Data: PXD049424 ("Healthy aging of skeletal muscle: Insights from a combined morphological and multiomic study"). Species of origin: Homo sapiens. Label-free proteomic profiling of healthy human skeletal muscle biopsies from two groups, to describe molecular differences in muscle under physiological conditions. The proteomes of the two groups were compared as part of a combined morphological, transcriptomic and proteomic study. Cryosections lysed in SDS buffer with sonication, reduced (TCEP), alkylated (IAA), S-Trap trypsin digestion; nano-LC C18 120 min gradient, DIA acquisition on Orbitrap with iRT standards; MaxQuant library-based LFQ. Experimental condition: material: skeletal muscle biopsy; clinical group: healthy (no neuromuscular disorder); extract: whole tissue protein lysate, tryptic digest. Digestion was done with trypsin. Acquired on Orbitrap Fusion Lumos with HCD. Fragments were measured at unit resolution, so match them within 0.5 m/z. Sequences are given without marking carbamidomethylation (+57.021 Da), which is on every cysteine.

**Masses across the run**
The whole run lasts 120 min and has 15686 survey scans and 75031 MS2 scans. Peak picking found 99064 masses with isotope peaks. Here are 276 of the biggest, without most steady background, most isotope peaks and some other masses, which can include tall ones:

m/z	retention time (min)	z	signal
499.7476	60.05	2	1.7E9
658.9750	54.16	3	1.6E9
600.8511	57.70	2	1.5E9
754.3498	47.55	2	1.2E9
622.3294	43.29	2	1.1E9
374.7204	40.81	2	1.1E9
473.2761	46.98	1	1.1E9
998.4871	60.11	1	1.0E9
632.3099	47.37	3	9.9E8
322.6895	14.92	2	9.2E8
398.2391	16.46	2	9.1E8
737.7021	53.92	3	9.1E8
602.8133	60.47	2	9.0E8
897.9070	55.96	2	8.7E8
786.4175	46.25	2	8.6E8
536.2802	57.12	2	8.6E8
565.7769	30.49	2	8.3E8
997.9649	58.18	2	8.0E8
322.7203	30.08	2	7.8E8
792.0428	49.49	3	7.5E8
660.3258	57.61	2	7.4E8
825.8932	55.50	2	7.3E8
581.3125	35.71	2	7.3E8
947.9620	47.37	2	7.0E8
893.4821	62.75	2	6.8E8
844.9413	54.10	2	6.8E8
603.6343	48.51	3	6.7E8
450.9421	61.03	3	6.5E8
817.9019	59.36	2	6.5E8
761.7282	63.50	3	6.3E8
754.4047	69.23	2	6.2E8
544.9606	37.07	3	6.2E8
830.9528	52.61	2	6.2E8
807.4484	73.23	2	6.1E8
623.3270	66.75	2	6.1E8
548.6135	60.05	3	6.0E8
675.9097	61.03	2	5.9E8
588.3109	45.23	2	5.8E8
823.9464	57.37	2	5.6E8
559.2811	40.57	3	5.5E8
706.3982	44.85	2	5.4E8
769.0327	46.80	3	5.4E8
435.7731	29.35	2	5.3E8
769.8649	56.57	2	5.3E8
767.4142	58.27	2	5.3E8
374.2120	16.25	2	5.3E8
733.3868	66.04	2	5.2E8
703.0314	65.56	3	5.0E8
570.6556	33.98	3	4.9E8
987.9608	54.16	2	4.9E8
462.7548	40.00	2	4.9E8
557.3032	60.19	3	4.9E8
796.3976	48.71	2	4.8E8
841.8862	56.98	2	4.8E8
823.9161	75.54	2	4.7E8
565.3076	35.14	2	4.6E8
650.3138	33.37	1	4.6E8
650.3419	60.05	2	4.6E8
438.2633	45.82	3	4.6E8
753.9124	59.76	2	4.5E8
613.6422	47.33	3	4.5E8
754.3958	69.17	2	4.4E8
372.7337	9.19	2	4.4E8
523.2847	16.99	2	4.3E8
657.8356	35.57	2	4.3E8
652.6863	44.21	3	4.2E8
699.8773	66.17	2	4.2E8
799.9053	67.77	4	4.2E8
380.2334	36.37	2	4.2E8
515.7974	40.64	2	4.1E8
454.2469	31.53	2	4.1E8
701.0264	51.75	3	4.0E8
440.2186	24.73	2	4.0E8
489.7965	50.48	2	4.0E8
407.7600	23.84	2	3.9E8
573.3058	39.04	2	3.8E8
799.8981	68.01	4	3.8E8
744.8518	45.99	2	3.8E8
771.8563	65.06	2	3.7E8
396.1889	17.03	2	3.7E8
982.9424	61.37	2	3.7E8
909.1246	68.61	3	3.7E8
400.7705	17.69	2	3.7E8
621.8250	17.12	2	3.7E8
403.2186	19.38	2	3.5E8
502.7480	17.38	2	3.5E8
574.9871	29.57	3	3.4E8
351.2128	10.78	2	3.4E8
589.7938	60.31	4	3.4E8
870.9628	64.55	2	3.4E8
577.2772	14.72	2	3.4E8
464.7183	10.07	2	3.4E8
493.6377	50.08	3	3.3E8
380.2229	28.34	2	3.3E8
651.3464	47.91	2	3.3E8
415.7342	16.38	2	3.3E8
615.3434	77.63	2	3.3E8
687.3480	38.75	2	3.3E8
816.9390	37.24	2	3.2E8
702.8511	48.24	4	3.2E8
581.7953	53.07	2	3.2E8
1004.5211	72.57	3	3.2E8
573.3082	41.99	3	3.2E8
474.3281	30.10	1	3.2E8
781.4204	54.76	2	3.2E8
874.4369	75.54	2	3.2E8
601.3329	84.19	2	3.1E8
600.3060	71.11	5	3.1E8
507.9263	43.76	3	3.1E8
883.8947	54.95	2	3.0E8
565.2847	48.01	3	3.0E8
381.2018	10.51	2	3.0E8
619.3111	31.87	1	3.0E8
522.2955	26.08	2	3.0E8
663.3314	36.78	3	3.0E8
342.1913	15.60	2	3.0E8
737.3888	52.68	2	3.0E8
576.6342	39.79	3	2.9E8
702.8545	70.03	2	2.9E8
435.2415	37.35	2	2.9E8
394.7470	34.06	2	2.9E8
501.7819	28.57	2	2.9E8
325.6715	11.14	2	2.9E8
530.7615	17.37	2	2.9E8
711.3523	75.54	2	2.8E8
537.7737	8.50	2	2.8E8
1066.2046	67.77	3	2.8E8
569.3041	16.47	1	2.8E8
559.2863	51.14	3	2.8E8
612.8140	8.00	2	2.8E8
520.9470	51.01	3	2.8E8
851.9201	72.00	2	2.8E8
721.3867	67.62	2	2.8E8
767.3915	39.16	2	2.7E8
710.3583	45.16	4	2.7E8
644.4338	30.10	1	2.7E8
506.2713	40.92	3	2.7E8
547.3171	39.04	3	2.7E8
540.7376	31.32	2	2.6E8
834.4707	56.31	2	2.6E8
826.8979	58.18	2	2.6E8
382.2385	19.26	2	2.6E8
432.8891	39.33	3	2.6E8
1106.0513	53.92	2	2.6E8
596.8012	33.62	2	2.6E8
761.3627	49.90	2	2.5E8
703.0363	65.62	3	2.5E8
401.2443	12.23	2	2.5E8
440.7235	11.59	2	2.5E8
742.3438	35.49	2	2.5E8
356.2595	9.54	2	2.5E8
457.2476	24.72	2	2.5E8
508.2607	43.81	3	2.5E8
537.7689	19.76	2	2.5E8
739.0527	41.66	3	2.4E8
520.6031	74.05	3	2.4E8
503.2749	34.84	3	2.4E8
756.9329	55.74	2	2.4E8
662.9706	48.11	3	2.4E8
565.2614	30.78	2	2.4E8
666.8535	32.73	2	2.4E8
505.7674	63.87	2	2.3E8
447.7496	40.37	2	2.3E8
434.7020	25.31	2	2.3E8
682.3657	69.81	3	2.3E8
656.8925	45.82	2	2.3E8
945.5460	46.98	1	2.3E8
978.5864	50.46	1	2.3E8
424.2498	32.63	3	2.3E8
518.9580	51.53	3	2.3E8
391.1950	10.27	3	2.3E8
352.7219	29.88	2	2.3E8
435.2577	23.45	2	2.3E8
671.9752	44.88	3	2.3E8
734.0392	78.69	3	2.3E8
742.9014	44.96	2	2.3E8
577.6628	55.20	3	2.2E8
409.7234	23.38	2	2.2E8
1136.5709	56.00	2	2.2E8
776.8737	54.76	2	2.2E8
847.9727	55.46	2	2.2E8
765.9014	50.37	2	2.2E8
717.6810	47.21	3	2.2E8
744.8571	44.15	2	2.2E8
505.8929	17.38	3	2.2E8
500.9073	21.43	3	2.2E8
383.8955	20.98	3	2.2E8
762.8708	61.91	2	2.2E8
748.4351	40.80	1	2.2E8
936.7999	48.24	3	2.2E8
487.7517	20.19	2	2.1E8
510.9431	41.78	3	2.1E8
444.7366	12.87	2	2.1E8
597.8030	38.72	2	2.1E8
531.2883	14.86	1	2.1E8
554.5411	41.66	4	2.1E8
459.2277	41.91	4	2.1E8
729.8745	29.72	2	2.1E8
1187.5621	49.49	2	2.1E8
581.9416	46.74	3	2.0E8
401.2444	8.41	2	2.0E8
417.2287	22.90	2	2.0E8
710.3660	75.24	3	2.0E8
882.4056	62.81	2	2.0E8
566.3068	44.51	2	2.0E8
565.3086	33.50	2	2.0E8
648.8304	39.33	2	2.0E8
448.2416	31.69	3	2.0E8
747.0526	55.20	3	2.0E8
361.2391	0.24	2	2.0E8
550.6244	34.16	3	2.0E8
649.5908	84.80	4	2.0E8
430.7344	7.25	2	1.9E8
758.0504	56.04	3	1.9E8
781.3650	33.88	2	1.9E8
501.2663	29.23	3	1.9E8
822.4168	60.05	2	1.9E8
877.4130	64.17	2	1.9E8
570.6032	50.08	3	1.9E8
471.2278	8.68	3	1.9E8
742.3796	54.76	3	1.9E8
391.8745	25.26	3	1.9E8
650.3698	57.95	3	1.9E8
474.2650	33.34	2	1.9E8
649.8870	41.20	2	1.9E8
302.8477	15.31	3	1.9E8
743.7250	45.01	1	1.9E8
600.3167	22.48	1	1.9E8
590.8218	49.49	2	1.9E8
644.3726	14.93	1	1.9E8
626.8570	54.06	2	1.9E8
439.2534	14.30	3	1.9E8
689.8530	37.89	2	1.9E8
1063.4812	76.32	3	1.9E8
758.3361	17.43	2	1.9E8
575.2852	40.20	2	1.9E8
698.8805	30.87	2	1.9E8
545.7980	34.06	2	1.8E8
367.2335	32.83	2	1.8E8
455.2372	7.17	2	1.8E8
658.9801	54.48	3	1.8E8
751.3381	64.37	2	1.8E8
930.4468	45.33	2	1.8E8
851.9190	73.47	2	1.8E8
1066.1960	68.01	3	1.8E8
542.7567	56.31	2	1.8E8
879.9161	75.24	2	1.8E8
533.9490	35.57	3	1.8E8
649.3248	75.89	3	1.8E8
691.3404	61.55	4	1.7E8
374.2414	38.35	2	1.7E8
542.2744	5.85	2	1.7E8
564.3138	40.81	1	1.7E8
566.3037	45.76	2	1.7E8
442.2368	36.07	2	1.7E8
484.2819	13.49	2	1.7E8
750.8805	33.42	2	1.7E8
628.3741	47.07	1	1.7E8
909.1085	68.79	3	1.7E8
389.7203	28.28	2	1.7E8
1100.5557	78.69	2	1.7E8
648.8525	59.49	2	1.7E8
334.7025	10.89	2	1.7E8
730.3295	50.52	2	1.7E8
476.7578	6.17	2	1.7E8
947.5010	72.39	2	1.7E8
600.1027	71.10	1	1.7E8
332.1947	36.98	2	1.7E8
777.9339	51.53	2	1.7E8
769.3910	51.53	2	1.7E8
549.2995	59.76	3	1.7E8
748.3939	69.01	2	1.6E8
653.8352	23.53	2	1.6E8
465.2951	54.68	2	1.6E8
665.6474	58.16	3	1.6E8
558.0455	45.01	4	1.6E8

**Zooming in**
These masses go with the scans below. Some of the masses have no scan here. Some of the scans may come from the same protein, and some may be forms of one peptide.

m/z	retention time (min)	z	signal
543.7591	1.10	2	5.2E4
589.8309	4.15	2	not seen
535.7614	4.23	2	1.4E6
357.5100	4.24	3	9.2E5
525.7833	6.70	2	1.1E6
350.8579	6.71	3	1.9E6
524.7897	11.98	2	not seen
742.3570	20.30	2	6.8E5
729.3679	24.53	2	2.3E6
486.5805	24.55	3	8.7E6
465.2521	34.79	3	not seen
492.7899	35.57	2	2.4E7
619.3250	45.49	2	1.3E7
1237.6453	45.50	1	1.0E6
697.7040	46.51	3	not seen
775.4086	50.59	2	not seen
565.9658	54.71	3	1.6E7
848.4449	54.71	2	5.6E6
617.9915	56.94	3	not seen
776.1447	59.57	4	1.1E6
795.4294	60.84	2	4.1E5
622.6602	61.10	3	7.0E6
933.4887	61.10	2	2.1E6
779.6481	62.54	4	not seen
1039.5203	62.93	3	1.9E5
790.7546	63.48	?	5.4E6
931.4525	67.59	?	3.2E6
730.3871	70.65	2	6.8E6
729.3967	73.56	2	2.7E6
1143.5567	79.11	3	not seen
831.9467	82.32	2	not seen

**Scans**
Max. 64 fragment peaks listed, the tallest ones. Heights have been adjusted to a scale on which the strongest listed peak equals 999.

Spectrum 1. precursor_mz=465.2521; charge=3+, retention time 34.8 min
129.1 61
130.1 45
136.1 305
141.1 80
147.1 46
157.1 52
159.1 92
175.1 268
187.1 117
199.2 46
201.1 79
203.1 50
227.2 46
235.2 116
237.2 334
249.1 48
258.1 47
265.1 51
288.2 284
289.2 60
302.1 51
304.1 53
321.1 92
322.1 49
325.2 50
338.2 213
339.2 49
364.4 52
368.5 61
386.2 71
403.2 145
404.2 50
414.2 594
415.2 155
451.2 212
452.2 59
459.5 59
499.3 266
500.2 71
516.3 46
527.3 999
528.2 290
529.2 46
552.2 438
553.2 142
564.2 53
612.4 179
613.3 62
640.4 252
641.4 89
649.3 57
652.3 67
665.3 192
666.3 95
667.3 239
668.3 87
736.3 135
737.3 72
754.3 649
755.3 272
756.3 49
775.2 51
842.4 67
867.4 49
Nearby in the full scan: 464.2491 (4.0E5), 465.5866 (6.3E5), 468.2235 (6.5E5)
Best match: RAGELLSDTIYR
Certainty: secure
Identified fragments: 129.1 -> a1; 136.1 -> Imm-Y; 157.1 -> y1-H2O; 175.1 -> y1; 321.1 -> y2-NH3 or b6^2+; 338.2 -> y2; 364.4 -> b7^2+; 386.2 -> a4; 414.2 -> b4; 415.2 -> b4 13C; 451.2 -> y3; 452.2 -> y3 13C; 499.3 -> a5; 527.3 -> b5; 528.2 -> b5 13C; 552.2 -> y4; 553.2 -> y4 13C; 640.4 -> b6; 641.4 -> b6 13C; 649.3 -> y5-H2O; 667.3 -> y5; 668.3 -> y5 13C; 736.3 -> y6-H2O; 754.3 -> y6; 755.3 -> y6 13C; 842.4 -> b8; 867.4 -> y7

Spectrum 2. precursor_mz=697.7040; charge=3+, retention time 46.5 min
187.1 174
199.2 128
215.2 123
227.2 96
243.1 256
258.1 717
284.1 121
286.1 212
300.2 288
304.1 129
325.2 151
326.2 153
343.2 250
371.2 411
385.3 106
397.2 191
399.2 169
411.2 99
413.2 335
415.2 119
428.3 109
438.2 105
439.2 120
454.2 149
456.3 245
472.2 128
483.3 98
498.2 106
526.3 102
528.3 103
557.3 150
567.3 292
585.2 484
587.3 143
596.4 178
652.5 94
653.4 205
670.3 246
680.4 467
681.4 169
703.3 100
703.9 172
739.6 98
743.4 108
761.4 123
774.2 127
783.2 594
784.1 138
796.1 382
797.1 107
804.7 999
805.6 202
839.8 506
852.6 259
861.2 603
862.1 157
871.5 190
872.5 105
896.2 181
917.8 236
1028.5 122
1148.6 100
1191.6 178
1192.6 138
Best match: AGELLSDTIYR[Deamidated]QRPETLK
Certainty: favoured
Alternatives: AGELLSDTIYRQR[Deamidated]PETLK [outside chance]
Identified fragments, taking the likeliest candidate: 258.1 -> b3; 343.2 -> y3-H2O or a4; 371.2 -> b4; 472.2 -> y4-H2O; 587.3 -> y5; 596.4 -> y9^2+; 703.3 -> y11^2+; 743.4 -> y6; 804.7 -> y13^2+; 861.2 -> y14^2+; 871.5 -> y7; 872.5 -> y7 13C; 917.8 -> y15^2+; 1028.5 -> y8; 1191.6 -> y9; 1192.6 -> y9 13C

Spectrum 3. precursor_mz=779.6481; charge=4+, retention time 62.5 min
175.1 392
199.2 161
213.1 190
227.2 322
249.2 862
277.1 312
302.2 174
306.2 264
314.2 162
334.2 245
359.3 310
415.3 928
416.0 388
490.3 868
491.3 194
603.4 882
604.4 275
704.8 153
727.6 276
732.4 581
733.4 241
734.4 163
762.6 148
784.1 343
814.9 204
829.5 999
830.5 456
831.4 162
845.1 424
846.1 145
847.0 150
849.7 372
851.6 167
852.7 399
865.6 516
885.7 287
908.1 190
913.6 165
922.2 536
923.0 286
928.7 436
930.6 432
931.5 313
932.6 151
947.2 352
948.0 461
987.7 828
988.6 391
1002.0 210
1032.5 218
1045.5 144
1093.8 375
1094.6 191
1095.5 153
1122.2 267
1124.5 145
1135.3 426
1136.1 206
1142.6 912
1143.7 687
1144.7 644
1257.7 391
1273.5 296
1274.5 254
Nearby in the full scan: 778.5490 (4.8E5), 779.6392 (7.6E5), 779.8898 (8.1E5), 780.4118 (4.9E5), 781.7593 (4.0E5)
Best match: LYTEAWDKDKTQIHIMPDTPEIMLAR
Certainty: secure
Identified fragments: 175.1 -> y1; 249.2 -> a2; 277.1 -> b2; 302.2 -> y5^2+; 359.3 -> y3; 415.3 -> y7^2+; 490.3 -> y4; 491.3 -> y4 13C; 603.4 -> y5; 604.4 -> y5 13C; 732.4 -> y6; 733.4 -> y6 13C; 762.6 -> y13^2+; 829.5 -> y7; 830.5 -> y7 13C; 847.0 -> y21^3+; 865.6 -> b14^2+; 922.2 -> b15^2+; 930.6 -> y8; 931.5 -> y8 13C; 947.2 -> y24^3+; 987.7 -> b16^2+; 1045.5 -> y9; 1093.8 -> b18^2+; 1124.5 -> y10-H2O; 1142.6 -> y10; 1143.7 -> y10 13C; 1273.5 -> y11; 1274.5 -> y11 13C

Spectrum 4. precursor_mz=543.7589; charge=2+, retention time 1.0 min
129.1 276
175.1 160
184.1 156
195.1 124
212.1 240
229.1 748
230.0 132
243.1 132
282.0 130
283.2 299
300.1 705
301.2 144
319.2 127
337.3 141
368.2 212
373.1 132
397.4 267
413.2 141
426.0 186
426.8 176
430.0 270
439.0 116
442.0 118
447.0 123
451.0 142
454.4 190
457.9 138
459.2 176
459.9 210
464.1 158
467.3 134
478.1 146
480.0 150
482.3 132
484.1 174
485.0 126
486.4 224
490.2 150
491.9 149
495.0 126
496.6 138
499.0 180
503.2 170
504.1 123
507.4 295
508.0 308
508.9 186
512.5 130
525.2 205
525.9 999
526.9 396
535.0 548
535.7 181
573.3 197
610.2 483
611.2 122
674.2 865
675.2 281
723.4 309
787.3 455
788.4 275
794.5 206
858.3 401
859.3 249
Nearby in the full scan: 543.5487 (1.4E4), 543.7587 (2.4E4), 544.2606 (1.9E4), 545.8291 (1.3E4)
Best match: NNAITM[Oxidation]NHR
Certainty: secure
Identified fragments: 175.1 -> y1; 212.1 -> b2-NH3; 229.1 -> b2; 282.0 -> b3-H2O; 300.1 -> b3; 413.2 -> b4; 426.0 -> y3; 535.0 -> parent-H2O^2+; 573.3 -> y4; 674.2 -> y5; 675.2 -> y5 13C; 787.3 -> y6; 788.4 -> y6 13C; 858.3 -> y7; 859.3 -> y7 13C

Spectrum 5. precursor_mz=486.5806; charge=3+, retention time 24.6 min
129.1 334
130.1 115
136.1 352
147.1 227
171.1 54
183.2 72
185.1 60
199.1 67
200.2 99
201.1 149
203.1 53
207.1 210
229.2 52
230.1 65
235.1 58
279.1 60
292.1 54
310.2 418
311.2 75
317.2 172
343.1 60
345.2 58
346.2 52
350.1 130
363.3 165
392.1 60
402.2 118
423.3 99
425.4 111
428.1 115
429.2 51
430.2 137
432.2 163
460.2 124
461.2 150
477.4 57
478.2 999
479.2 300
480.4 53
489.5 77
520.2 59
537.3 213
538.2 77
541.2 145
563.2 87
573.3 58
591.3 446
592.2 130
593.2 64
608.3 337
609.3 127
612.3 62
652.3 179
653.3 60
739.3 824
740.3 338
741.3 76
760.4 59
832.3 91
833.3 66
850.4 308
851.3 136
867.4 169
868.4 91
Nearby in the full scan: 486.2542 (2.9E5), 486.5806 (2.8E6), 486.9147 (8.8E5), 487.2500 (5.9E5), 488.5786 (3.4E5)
Best match: KAYDLQSDNLYK
Certainty: secure
Identified fragments: 129.1 -> y1-H2O; 136.1 -> Imm-Y; 147.1 -> y1; 183.2 -> b2-NH3; 200.2 -> b2; 292.1 -> y2-H2O; 310.2 -> y2; 345.2 -> b3-H2O; 363.3 -> b3; 423.3 -> y3; 425.4 -> y7-H2O^2+; 460.2 -> b4-H2O; 461.2 -> b4-NH3 or b8^2+; 478.2 -> b4; 479.2 -> b4 13C; 520.2 -> y4-NH3; 537.3 -> y4; 538.2 -> y4 13C; 573.3 -> b5-H2O; 591.3 -> b5; 592.2 -> b5 13C; 652.3 -> y5; 653.3 -> y5 13C; 739.3 -> y6; 740.3 -> y6 13C; 867.4 -> y7; 868.4 -> y7 13C

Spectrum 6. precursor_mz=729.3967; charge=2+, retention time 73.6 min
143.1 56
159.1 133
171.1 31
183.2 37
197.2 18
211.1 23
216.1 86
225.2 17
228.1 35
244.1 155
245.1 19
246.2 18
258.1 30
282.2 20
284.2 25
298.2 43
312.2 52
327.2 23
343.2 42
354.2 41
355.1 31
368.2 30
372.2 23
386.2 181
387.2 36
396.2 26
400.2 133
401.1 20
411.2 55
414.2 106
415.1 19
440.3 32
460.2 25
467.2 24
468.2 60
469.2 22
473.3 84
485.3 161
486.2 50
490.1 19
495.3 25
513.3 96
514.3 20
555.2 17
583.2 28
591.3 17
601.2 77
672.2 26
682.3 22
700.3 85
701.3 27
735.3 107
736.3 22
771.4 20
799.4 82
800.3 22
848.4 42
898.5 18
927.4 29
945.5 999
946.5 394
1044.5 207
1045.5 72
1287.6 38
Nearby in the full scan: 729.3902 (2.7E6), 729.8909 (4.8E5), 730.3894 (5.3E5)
Best match: GIGWVPIGSMDVVK
Certainty: secure
Identified fragments: 143.1 -> a2; 159.1 -> Imm-W; 171.1 -> b2; 211.1 -> b3-NH3; 246.2 -> y2; 327.2 -> y3-H2O; 368.2 -> y7^2+; 386.2 -> a4; 396.2 -> b4-H2O; 414.2 -> b4; 415.1 -> b4 13C; 460.2 -> y4; 473.3 -> y9^2+; 485.3 -> a5; 495.3 -> b5-H2O; 513.3 -> b5; 514.3 -> b5 13C; 591.3 -> y5; 735.3 -> y7; 736.3 -> y7 13C; 848.4 -> y8; 927.4 -> y9-H2O; 945.5 -> y9; 946.5 -> y9 13C; 1044.5 -> y10; 1045.5 -> y10 13C; 1287.6 -> y12

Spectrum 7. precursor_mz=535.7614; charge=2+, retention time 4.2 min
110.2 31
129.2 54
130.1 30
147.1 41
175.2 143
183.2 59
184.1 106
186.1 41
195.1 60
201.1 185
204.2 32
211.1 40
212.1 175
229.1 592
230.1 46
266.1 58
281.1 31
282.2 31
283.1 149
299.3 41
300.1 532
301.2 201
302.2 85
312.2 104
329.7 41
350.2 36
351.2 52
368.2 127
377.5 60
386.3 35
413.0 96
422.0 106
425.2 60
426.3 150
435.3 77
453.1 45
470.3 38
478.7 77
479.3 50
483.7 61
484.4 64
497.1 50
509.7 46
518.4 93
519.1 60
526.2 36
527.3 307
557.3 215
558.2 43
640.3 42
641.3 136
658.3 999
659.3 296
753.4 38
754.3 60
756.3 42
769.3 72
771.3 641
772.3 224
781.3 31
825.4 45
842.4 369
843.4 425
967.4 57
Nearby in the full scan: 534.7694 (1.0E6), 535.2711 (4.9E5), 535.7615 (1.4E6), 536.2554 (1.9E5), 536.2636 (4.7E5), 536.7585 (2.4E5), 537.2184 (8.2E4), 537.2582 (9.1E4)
Compared with scan 4, the neutral mass is about 16.00 Da lighter. Shared peaks include that scan's b2, b3, y1 and y3. Shifted by that mass: that scan's y4 to 557.3, y5 to 658.3, y6 to 771.3, y7 to 842.4.
Best match: NNAITMNHR
Certainty: secure
Identified fragments: 110.2 -> Imm-H; 175.2 -> y1; 201.1 -> a2; 211.1 -> b2-H2O; 212.1 -> b2-NH3; 229.1 -> b2; 283.1 -> b3-NH3; 300.1 -> b3; 312.2 -> y2; 329.7 -> y5^2+; 386.3 -> y6^2+; 422.0 -> y7^2+; 426.3 -> y3; 557.3 -> y4; 558.2 -> y4 13C; 640.3 -> y5-H2O; 641.3 -> y5-NH3; 658.3 -> y5; 659.3 -> y5 13C; 753.4 -> y6-H2O; 754.3 -> y6-NH3; 771.3 -> y6; 772.3 -> y6 13C; 825.4 -> y7-NH3; 842.4 -> y7

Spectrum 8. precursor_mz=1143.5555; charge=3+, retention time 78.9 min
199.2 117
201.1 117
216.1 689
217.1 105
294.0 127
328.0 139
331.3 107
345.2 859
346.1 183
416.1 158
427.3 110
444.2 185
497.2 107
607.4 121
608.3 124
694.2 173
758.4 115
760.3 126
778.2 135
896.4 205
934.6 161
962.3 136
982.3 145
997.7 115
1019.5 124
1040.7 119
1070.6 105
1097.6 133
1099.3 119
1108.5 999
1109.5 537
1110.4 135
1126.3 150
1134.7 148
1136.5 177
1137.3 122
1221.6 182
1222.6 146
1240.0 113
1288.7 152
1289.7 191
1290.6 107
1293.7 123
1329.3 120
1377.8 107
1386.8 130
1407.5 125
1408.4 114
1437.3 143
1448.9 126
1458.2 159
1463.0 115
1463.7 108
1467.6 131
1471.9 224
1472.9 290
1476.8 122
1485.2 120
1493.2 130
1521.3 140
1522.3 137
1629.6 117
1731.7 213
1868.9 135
Best match: SQEVATN[Deamidated]ANYRNVIHTYNMLPDAMSFELAK
Certainty: outside chance
Alternatives: SQEVATNANYR[Deamidated]NVIHTYNMLPDAMSFELAK [outside chance]; SQEVATNANYRN[Deamidated]VIHTYNMLPDAMSFELAK [outside chance]; SQEVATNAN[Deamidated]YRNVIHTYNMLPDAMSFELAK [outside chance]
Identified fragments, taking the likeliest candidate: 201.1 -> y2-NH3; 216.1 -> b2; 328.0 -> b3-NH3; 331.3 -> y3; 345.2 -> b3; 427.3 -> b4-NH3; 444.2 -> b4; 607.4 -> y5; 694.2 -> y18^3+ or y6; 896.4 -> y8; 934.6 -> y16^2+; 982.3 -> b17^2+ or y17-H2O^2+; 1040.7 -> y18^2+; 1097.6 -> y19^2+; 1108.5 -> y10; 1109.5 -> y10 13C; 1221.6 -> y11; 1222.6 -> y11 13C; 1293.7 -> b23-H2O^2+; 1407.5 -> y24^2+; 1458.2 -> y25^2+; 1485.2 -> b26^2+; 1493.2 -> y26^2+

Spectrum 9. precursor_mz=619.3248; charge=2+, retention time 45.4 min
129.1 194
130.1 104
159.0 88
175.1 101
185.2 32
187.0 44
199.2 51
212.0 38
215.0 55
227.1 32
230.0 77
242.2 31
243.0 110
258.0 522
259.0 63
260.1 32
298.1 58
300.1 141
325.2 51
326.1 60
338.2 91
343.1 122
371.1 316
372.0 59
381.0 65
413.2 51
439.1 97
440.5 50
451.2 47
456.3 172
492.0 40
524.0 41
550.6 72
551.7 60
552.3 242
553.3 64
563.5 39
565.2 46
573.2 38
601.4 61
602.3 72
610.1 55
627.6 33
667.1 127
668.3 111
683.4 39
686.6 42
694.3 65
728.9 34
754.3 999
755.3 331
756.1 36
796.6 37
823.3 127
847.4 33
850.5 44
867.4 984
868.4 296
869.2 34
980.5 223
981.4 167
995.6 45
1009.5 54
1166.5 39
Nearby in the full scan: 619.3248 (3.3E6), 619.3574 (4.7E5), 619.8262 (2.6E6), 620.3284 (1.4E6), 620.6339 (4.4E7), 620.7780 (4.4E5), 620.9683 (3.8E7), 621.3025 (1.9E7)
Compared with scan 1, this peptide measures about 156.10 Da lighter. The peaks in common include that scan's y1, y2, y3, y4, y5, y6 and y7. Moved by the same mass: scan 1's b4 to 258.0 (b3 here), b5 to 371.1 (b4 here).
Best match: AGELLSDTIYR
Certainty: secure
Identified fragments: 129.1 -> b2; 175.1 -> y1; 230.0 -> a3; 258.0 -> b3; 338.2 -> y2; 343.1 -> a4; 371.1 -> b4; 372.0 -> b4 13C; 451.2 -> y3; 456.3 -> a5; 552.3 -> y4; 667.1 -> y5; 754.3 -> y6; 755.3 -> y6 13C; 850.5 -> y7-NH3; 867.4 -> y7; 868.4 -> y7 13C; 980.5 -> y8; 981.4 -> y8 13C; 1166.5 -> y10

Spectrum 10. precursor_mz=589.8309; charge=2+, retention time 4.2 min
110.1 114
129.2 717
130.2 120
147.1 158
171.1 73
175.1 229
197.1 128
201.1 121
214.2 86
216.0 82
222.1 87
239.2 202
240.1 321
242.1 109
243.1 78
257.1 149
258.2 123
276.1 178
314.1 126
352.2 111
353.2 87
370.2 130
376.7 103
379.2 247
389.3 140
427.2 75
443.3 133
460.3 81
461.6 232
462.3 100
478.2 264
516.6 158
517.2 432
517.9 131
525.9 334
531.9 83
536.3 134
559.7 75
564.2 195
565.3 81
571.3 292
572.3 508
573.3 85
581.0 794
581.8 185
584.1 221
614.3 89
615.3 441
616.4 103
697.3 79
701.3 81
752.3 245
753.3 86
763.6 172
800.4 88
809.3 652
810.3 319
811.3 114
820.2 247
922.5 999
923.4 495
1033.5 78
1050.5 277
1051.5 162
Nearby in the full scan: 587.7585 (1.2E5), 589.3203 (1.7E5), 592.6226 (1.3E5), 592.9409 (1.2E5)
Best match: KQLGHHVGFR
Certainty: secure
Identified fragments: 110.1 -> Imm-H; 175.1 -> y1; 239.2 -> b2-H2O; 240.1 -> b2-NH3; 257.1 -> b2; 352.2 -> b3-H2O; 370.2 -> b3; 376.7 -> y6^2+; 379.2 -> y3; 427.2 -> b4; 460.3 -> y4-H2O; 478.2 -> y4; 525.9 -> y9^2+; 536.3 -> a5; 564.2 -> b5; 565.3 -> b5 13C; 581.0 -> parent-H2O^2+; 615.3 -> y5; 616.4 -> y5 13C; 701.3 -> b6; 752.3 -> y6; 753.3 -> y6 13C; 800.4 -> b7; 809.3 -> y7; 810.3 -> y7 13C; 922.5 -> y8; 923.4 -> y8 13C; 1033.5 -> y9-NH3; 1050.5 -> y9; 1051.5 -> y9 13C

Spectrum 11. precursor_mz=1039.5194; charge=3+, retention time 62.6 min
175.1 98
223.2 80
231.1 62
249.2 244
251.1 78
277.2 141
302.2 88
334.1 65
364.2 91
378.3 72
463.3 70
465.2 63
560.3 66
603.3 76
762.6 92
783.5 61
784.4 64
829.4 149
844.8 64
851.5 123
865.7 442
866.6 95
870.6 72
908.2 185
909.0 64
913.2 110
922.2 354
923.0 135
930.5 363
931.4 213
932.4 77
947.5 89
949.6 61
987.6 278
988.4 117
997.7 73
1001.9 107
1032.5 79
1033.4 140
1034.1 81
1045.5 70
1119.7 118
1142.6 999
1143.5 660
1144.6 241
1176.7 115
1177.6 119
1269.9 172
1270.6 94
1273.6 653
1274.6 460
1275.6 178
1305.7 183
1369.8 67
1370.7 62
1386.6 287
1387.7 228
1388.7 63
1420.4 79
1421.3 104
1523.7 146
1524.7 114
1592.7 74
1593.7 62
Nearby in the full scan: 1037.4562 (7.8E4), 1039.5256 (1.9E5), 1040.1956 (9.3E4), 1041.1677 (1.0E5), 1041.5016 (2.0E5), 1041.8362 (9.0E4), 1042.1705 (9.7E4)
Against scan 3, the neutral mass is about 0.97 Da heavier. Recurring here: scan 3's y5^2+, y7, y8, y9, y10, y11, y13^2+ and y24^3+.
Best match: LYTEAWDKDKTQ[Deamidated]IHIMPDTPEIMLAR
Certainty: favoured
Alternatives: LYTEAWDKDKTQIHIMPDTPEIMLAR via the M+1 peak [outside chance]
Identified fragments, taking the likeliest candidate: 175.1 -> y1; 249.2 -> a2; 277.2 -> b2; 302.2 -> y5^2+; 378.3 -> b3; 560.3 -> b5-H2O; 603.3 -> y5; 762.6 -> y13^2+; 829.4 -> y7; 865.7 -> b14^2+; 922.2 -> b15^2+; 930.5 -> y8; 931.4 -> y8 13C; 947.5 -> y24^3+; 988.4 -> b16^2+; 1001.9 -> y25^3+; 1033.4 -> parent-H2O^3+; 1045.5 -> y9; 1119.7 -> y19^2+; 1142.6 -> y10; 1143.5 -> y10 13C; 1269.9 -> y21^2+; 1273.6 -> y11; 1274.6 -> y11 13C; 1386.6 -> y12; 1387.7 -> y12 13C; 1523.7 -> y13; 1524.7 -> y13 13C; 1593.7 -> b13

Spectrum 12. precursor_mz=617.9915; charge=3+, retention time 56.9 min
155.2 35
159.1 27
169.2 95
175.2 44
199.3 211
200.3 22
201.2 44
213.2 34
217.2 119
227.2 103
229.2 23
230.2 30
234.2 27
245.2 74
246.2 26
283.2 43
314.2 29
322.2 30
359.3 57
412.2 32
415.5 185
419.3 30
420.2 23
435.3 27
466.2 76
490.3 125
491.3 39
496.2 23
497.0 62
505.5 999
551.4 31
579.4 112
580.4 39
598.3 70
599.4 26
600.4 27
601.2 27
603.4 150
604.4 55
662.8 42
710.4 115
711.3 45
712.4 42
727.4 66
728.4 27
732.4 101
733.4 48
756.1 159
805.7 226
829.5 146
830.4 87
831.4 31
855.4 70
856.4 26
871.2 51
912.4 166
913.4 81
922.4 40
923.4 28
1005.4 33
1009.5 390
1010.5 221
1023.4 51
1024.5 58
Best match: TQVHIMPDTPEIMLAR
Certainty: probable
Identified fragments: 175.2 -> y1; 229.2 -> y2-NH3; 230.2 -> b2; 359.3 -> y3; 415.5 -> y7^2+; 466.2 -> b4; 490.3 -> y4; 491.3 -> y4 13C; 579.4 -> b5; 580.4 -> b5 13C; 603.4 -> y5; 604.4 -> y5 13C; 710.4 -> b6; 711.3 -> b6 13C; 732.4 -> y6; 733.4 -> y6 13C; 829.5 -> y7; 830.4 -> y7 13C; 922.4 -> b8; 923.4 -> b8 13C; 1005.4 -> b9-H2O; 1023.4 -> b9

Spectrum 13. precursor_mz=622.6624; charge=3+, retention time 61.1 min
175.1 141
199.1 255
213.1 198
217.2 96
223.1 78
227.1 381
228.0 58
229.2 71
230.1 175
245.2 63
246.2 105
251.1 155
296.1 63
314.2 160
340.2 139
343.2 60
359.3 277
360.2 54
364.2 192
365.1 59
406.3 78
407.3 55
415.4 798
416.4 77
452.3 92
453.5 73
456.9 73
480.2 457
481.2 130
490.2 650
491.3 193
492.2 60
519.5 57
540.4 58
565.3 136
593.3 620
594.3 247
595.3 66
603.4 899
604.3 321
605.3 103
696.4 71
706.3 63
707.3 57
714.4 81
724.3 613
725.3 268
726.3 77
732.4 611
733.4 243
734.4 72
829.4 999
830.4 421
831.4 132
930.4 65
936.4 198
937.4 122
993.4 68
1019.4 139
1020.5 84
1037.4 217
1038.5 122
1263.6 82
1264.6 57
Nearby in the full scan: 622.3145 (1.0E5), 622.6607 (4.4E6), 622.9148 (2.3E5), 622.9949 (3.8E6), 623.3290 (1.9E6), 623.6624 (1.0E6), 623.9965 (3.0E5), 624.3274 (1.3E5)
Relative to scan 3, this peptide measures about 1249.60 Da lighter. Shared peaks include scan 3's y1, y3, y4, y5, y6, y7, y7^2+ and y8.
Best match: TQIHIMPDTPEIMLAR
Certainty: probable
Identified fragments: 175.1 -> y1; 213.1 -> b2-NH3; 229.2 -> y2-NH3; 230.1 -> b2; 246.2 -> y2; 343.2 -> b3; 359.3 -> y3; 360.2 -> y3 13C; 415.4 -> y7^2+; 452.3 -> a4; 456.9 -> y8-H2O^2+; 480.2 -> b4; 481.2 -> b4 13C; 490.2 -> y4; 491.3 -> y4 13C; 593.3 -> b5; 594.3 -> b5 13C; 603.4 -> y5; 604.3 -> y5 13C; 696.4 -> a6; 706.3 -> b6-H2O; 714.4 -> y6-H2O; 724.3 -> b6; 725.3 -> b6 13C; 732.4 -> y6; 733.4 -> y6 13C; 829.4 -> y7; 830.4 -> y7 13C; 930.4 -> y8; 936.4 -> b8; 937.4 -> b8 13C; 1019.4 -> b9-H2O; 1020.5 -> b9-H2O 13C; 1037.4 -> b9; 1038.5 -> b9 13C; 1263.6 -> b11; 1264.6 -> b11 13C

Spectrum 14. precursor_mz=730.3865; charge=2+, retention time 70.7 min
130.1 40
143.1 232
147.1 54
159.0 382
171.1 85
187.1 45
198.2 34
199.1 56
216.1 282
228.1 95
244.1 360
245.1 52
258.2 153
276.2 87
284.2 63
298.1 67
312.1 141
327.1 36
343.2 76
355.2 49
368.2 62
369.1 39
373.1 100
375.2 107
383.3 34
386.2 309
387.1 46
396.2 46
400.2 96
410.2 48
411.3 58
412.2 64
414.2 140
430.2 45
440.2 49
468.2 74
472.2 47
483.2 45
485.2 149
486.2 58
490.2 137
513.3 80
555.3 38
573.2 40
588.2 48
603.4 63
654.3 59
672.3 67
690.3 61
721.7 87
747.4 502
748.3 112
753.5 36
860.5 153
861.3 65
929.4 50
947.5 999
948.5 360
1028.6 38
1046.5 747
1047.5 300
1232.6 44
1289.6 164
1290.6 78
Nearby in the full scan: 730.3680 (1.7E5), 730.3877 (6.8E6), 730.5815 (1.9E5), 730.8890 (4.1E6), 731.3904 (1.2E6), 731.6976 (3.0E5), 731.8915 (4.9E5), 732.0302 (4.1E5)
Best match: GIGWVSIGSLDVEK
Certainty: probable
Identified fragments: 130.1 -> y1-NH3; 143.1 -> a2; 147.1 -> y1; 159.0 -> Imm-W; 171.1 -> b2; 228.1 -> b3; 258.2 -> y2-H2O; 276.2 -> y2; 375.2 -> y3; 386.2 -> a4; 396.2 -> b4-H2O; 414.2 -> b4; 472.2 -> y4-H2O; 485.2 -> a5; 490.2 -> y4; 513.3 -> b5; 603.4 -> y5; 672.3 -> y6-H2O; 690.3 -> y6; 747.4 -> y7; 748.3 -> y7 13C; 860.5 -> y8; 861.3 -> y8 13C; 929.4 -> y9-H2O; 947.5 -> y9; 948.5 -> y9 13C; 1028.6 -> y10-H2O; 1046.5 -> y10; 1047.5 -> y10 13C; 1232.6 -> y11; 1289.6 -> y12; 1290.6 -> y12 13C

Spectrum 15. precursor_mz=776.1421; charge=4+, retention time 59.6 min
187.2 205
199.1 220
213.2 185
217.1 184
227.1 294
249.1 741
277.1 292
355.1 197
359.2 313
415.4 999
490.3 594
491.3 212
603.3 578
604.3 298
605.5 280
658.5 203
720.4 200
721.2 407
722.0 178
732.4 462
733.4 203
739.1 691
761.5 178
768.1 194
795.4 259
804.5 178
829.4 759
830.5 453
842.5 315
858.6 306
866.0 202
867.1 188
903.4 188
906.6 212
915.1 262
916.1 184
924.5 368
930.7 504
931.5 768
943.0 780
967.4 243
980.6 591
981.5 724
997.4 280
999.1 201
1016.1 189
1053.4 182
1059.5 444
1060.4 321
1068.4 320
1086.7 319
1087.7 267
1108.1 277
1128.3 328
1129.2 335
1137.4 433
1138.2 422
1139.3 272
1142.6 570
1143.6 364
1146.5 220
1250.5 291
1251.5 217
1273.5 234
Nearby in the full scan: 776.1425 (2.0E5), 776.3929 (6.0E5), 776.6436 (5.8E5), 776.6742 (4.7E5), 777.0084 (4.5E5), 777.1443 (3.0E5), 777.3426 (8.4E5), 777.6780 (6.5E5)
Relative to scan 12, this peptide measures about 1249.59 Da heavier. Shared peaks include that scan's y3, y4, y5, y6, y7 and y7^2+.
Best match: LYTEAWDKDKTQVHIMPDTPEIMLAR
Certainty: secure
Identified fragments: 249.1 -> a2; 277.1 -> b2; 359.2 -> y3; 415.4 -> y7^2+; 490.3 -> y4; 491.3 -> y4 13C; 603.3 -> y5; 604.3 -> y5 13C; 732.4 -> y6; 733.4 -> y6 13C; 829.4 -> y7; 830.5 -> y7 13C; 842.5 -> y21^3+; 858.6 -> b14^2+; 915.1 -> b15^2+; 930.7 -> y8; 980.6 -> b16^2+; 1086.7 -> b18^2+; 1137.4 -> b19^2+; 1142.6 -> y10; 1143.6 -> y10 13C; 1250.5 -> b10; 1251.5 -> b10 13C; 1273.5 -> y11

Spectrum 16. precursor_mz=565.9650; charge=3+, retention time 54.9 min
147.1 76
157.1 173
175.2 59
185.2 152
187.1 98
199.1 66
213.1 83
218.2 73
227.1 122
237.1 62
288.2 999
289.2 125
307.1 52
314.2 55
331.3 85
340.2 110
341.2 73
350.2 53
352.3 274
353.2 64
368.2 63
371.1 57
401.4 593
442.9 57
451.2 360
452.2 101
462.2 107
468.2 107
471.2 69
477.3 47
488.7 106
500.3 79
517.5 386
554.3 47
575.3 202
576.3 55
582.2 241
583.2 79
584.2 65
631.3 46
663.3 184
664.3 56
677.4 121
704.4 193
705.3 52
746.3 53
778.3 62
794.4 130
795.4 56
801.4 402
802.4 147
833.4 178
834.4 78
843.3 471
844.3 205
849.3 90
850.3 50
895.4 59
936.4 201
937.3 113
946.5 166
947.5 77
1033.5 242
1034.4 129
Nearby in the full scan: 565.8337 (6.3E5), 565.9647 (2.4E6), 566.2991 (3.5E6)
Best match: TIHVMPDTPEIMLAK
Certainty: secure
Identified fragments: 147.1 -> y1; 187.1 -> a2; 218.2 -> y2; 288.2 -> y5^2+; 314.2 -> y3-NH3; 331.3 -> y3; 340.2 -> b6^2+; 352.3 -> b3; 353.2 -> b3 13C; 401.4 -> y7^2+; 451.2 -> b4; 452.2 -> b4 13C; 462.2 -> y4; 500.3 -> y9-H2O^2+; 554.3 -> a5; 575.3 -> y5; 576.3 -> y5 13C; 582.2 -> b5; 583.2 -> b5 13C; 704.4 -> y6; 705.3 -> y6 13C; 794.4 -> b7; 795.4 -> b7 13C; 801.4 -> y7; 802.4 -> y7 13C; 895.4 -> b8

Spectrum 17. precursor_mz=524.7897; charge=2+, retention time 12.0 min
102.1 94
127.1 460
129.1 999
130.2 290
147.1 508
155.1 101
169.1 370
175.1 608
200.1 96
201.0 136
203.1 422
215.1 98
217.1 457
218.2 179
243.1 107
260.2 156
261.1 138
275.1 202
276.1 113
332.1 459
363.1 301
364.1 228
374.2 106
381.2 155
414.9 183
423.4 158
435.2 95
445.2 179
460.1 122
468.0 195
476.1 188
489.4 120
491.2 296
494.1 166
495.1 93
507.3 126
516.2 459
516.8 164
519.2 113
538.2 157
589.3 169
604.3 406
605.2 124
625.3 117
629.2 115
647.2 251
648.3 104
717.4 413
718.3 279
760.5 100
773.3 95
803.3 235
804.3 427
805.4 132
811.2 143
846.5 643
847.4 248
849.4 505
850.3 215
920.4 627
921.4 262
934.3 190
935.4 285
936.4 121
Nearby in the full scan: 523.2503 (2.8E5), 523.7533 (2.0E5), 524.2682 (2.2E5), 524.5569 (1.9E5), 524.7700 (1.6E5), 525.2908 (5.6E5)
Best match: AMEIISEKK
Certainty: probable
Identified fragments: 129.1 -> y1-H2O; 147.1 -> y1; 175.1 -> a2; 203.1 -> b2; 275.1 -> y2; 332.1 -> b3; 445.2 -> b4; 489.4 -> y8^2+; 491.2 -> y4; 516.2 -> parent-H2O^2+; 604.3 -> y5; 605.2 -> y5 13C; 717.4 -> y6; 846.5 -> y7; 847.4 -> y7 13C

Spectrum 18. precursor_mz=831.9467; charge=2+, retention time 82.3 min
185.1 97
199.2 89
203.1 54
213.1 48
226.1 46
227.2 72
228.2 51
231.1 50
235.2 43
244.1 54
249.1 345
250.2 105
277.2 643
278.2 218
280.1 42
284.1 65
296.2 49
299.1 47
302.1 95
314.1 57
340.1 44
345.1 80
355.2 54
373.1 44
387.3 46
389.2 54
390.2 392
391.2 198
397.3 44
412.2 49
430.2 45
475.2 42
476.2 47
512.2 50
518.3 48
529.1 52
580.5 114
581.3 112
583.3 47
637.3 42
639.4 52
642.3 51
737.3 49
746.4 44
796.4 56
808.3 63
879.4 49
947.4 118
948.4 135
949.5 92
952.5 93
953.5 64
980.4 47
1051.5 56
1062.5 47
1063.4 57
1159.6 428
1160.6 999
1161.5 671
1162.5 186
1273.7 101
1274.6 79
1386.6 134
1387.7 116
Best match: YILLPDAMN[Deamidated]IELTR
Certainty: probable
Identified fragments: 249.1 -> a2; 277.2 -> b2; 373.1 -> b3-NH3; 389.2 -> y3; 390.2 -> b3; 518.3 -> y4; 583.3 -> b5-NH3; 637.3 -> y11^2+; 746.4 -> y6; 948.4 -> y8; 949.5 -> y8 13C; 1063.4 -> y9; 1160.6 -> y10; 1161.5 -> y10 13C; 1273.7 -> y11; 1274.6 -> b11; 1386.6 -> y12

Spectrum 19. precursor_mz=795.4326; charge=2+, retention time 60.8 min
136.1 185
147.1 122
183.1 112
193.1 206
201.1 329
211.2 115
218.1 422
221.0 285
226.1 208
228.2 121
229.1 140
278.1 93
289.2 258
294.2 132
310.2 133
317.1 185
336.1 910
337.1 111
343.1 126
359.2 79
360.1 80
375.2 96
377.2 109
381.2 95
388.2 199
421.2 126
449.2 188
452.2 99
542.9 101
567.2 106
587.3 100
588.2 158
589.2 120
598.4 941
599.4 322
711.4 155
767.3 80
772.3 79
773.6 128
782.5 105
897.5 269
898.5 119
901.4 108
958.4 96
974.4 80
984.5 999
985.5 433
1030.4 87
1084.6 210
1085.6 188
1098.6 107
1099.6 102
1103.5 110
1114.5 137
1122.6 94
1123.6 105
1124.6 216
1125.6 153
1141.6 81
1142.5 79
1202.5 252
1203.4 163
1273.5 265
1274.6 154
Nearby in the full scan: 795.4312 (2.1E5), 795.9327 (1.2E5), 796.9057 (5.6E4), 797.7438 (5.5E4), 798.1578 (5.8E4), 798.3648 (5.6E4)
Best match: GYDLR[Deamidated]SDAIPIVAAK
Certainty: probable
Identified fragments: 136.1 -> Imm-Y; 147.1 -> y1; 193.1 -> a2; 201.1 -> y2-NH3; 218.1 -> y2; 221.0 -> b2; 289.2 -> y3; 336.1 -> b3; 388.2 -> y4; 421.2 -> a4; 449.2 -> b4; 588.2 -> b5-H2O; 598.4 -> y6; 599.4 -> y6 13C; 711.4 -> y7; 782.5 -> y8; 897.5 -> y9; 898.5 -> y9 13C; 974.4 -> b9-H2O; 984.5 -> y10; 985.5 -> y10 13C; 1123.6 -> y11-H2O; 1124.6 -> y11-NH3; 1125.6 -> y11-NH3 13C; 1141.6 -> y11; 1202.5 -> b11; 1203.4 -> b11 13C

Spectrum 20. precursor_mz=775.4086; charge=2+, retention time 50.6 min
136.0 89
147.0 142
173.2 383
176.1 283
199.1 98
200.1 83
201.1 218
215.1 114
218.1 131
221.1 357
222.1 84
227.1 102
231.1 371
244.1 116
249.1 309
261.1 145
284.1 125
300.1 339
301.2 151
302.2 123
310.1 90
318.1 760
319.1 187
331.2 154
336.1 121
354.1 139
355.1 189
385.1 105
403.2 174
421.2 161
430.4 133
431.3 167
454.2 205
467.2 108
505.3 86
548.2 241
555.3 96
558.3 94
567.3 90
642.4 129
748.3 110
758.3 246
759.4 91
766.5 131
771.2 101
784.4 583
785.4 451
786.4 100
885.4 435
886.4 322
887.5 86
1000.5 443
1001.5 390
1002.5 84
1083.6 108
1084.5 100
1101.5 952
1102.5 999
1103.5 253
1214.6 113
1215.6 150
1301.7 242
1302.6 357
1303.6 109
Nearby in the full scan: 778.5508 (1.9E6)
Best match: FTSITDTPEQVLAK
Certainty: secure
Identified fragments: 147.0 -> y1; 201.1 -> y2-NH3; 218.1 -> y2; 221.1 -> a2; 231.1 -> b2-H2O; 249.1 -> b2; 318.1 -> b3-H2O; 331.2 -> y3; 336.1 -> b3; 421.2 -> a4; 430.4 -> y4; 431.3 -> b4-H2O; 558.3 -> y5; 748.3 -> b7-H2O; 766.5 -> parent-H2O^2+; 784.4 -> y7; 885.4 -> y8; 1000.5 -> y9; 1083.6 -> y10-H2O; 1101.5 -> y10; 1102.5 -> b10-H2O; 1103.5 -> b10-H2O 13C; 1214.6 -> y11; 1301.7 -> y12

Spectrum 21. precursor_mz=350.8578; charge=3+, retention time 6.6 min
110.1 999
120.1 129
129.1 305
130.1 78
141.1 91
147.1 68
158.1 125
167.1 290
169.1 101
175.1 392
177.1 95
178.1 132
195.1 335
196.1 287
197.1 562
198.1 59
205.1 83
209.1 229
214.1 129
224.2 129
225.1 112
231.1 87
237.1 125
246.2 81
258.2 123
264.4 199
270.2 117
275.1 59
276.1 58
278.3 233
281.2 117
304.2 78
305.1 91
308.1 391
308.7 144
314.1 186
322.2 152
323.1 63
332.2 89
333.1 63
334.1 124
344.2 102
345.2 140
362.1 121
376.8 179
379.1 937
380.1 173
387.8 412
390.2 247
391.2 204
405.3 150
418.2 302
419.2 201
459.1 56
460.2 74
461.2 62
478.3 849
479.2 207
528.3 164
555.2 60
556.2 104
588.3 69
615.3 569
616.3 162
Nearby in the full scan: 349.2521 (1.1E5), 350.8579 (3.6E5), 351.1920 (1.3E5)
Relative to scan 10, the neutral mass is about 128.10 Da lighter. Recurring here: that scan's y1, y3, y4, y5 and y6^2+.
Best match: QLGHHVGFR
Certainty: secure
Identified fragments: 110.1 -> Imm-H; 120.1 -> Imm-F; 158.1 -> y1-NH3; 175.1 -> y1; 214.1 -> a2; 224.2 -> b2-H2O; 281.2 -> b3-H2O; 304.2 -> y2-H2O; 308.1 -> y5^2+; 322.2 -> y2; 345.2 -> parent-H2O^3+; 376.8 -> y6^2+; 379.1 -> y3; 380.1 -> y3 13C; 405.3 -> y7^2+; 478.3 -> y4; 479.2 -> y4 13C; 555.2 -> b5-H2O; 615.3 -> y5; 616.3 -> y5 13C

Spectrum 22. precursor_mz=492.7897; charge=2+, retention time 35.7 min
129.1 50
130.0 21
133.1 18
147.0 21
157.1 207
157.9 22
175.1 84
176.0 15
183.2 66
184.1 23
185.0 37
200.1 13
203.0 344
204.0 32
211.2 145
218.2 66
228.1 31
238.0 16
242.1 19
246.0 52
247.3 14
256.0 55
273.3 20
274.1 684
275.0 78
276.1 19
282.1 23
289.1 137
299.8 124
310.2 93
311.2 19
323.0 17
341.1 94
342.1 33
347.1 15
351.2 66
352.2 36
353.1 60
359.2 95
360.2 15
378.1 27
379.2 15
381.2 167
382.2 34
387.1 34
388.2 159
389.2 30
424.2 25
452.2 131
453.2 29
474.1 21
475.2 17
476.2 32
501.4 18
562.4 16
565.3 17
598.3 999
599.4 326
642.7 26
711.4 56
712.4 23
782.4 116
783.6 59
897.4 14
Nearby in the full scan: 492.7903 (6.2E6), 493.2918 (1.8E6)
Relative to scan 19, the neutral mass is about 605.29 Da lighter. Recurring here: scan 19's y1, y2, y3, y4, y6, y7 and y8.
Best match: SDAIPIVAAK
Certainty: secure
Identified fragments: 129.1 -> y1-H2O; 147.0 -> y1; 175.1 -> a2; 185.0 -> b2-H2O; 203.0 -> b2; 218.2 -> y2; 246.0 -> a3; 256.0 -> b3-H2O; 274.1 -> b3; 289.1 -> y3; 299.8 -> y6^2+; 359.2 -> a4; 387.1 -> b4; 388.2 -> y4; 389.2 -> y4 13C; 598.3 -> y6; 599.4 -> y6 13C; 711.4 -> y7; 712.4 -> y7 13C; 782.4 -> y8; 783.6 -> y8 13C

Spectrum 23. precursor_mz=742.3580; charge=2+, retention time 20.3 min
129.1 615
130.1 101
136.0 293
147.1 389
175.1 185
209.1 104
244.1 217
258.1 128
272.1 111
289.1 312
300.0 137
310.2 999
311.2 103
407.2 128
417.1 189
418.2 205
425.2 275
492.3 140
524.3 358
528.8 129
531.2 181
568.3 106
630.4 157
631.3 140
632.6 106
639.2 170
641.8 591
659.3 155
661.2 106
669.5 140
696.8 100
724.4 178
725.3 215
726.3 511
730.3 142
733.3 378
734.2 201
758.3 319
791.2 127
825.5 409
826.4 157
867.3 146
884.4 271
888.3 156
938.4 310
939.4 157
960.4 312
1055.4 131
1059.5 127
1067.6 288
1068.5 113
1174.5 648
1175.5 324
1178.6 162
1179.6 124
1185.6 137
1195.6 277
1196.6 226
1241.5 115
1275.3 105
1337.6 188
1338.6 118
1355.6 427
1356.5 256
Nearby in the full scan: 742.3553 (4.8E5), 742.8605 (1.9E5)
Best match: KCQELVSDVDYK
Certainty: secure
Identified fragments: 129.1 -> y1-H2O; 136.0 -> Imm-Y; 147.1 -> y1; 272.1 -> b2-NH3; 289.1 -> b2; 310.2 -> y2; 407.2 -> y3-H2O; 417.1 -> b3; 425.2 -> y3; 524.3 -> y4; 639.2 -> y5; 659.3 -> b5; 669.5 -> b11^2+ or y11-H2O^2+; 726.3 -> y6; 730.3 -> a6; 733.3 -> parent-H2O^2+; 758.3 -> b6; 825.5 -> y7; 826.4 -> y7 13C; 938.4 -> y8; 939.4 -> y8 13C; 960.4 -> b8; 1059.5 -> b9; 1067.6 -> y9; 1068.5 -> y9 13C; 1174.5 -> b10; 1175.5 -> b10 13C; 1178.6 -> y10-NH3; 1179.6 -> y10-NH3 13C; 1195.6 -> y10; 1196.6 -> y10 13C; 1337.6 -> b11; 1355.6 -> y11; 1356.5 -> y11 13C

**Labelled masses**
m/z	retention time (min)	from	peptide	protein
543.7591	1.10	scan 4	NNAITM[Oxidation]NHR	NEB
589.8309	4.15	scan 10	KQLGHHVGFR	NEB
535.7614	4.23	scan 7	NNAITMNHR	NEB
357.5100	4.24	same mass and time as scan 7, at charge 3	NNAITMNHR	NEB
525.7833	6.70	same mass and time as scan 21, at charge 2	QLGHHVGFR	NEB
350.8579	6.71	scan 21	QLGHHVGFR	NEB
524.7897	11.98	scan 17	AMEIISEKK	-
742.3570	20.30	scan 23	KCQELVSDVDYK	NEB
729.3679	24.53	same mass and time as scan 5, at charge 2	KAYDLQSDNLYK	NEB
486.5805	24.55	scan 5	KAYDLQSDNLYK	NEB
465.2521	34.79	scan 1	RAGELLSDTIYR	NEB
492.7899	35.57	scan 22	SDAIPIVAAK	NEB
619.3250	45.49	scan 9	AGELLSDTIYR	NEB
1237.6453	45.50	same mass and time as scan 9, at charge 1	AGELLSDTIYR	NEB
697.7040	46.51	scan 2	AGELLSDTIYR[Deamidated]QRPETLK (site uncertain)	NEB
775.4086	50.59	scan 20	FTSITDTPEQVLAK	NEB
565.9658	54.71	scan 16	TIHVMPDTPEIMLAK	NEB
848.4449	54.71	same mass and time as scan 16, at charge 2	TIHVMPDTPEIMLAK	NEB
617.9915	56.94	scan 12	TQVHIMPDTPEIMLAR	NEB
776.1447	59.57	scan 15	LYTEAWDKDKTQVHIMPDTPEIMLAR	NEB
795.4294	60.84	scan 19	GYDLR[Deamidated]SDAIPIVAAK	NEB
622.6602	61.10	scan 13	TQIHIMPDTPEIMLAR	NEB
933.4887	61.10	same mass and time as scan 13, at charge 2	TQIHIMPDTPEIMLAR	NEB
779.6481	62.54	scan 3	LYTEAWDKDKTQIHIMPDTPEIMLAR	NEB
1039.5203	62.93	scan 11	LYTEAWDKDKTQ[Deamidated]IHIMPDTPEIMLAR (uncertain)	NEB, if the peptide is right
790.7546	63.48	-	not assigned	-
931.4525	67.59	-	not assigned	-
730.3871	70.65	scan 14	GIGWVSIGSLDVEK	NEB
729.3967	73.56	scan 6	GIGWVPIGSMDVVK	NEB
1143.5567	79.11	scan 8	SQEVATN[Deamidated]ANYRNVIHTYNMLPDAMSFELAK (only a guess)	NEB, if the peptide is right
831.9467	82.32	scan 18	YILLPDAMN[Deamidated]IELTR	NEB

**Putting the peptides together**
- Scans 1, 2, 3, 4, 5, 6, 7, 9, 10, 12, 13, 14, 15, 16, 18, 19, 20, 21, 22 and 23: 19 peptides of Nebulin (NEB, P20929). These scans cover residues 2144-2157, 2314-2323, 2371-2382, 2713-2721, 2907-2920, 2965-2990, 3012-3026, 3150-3163, 3451-3476, 3617-3628, 3652-3684 and 3705-3719 of its 8525 residues. Scans 8 and 11 may belong here too.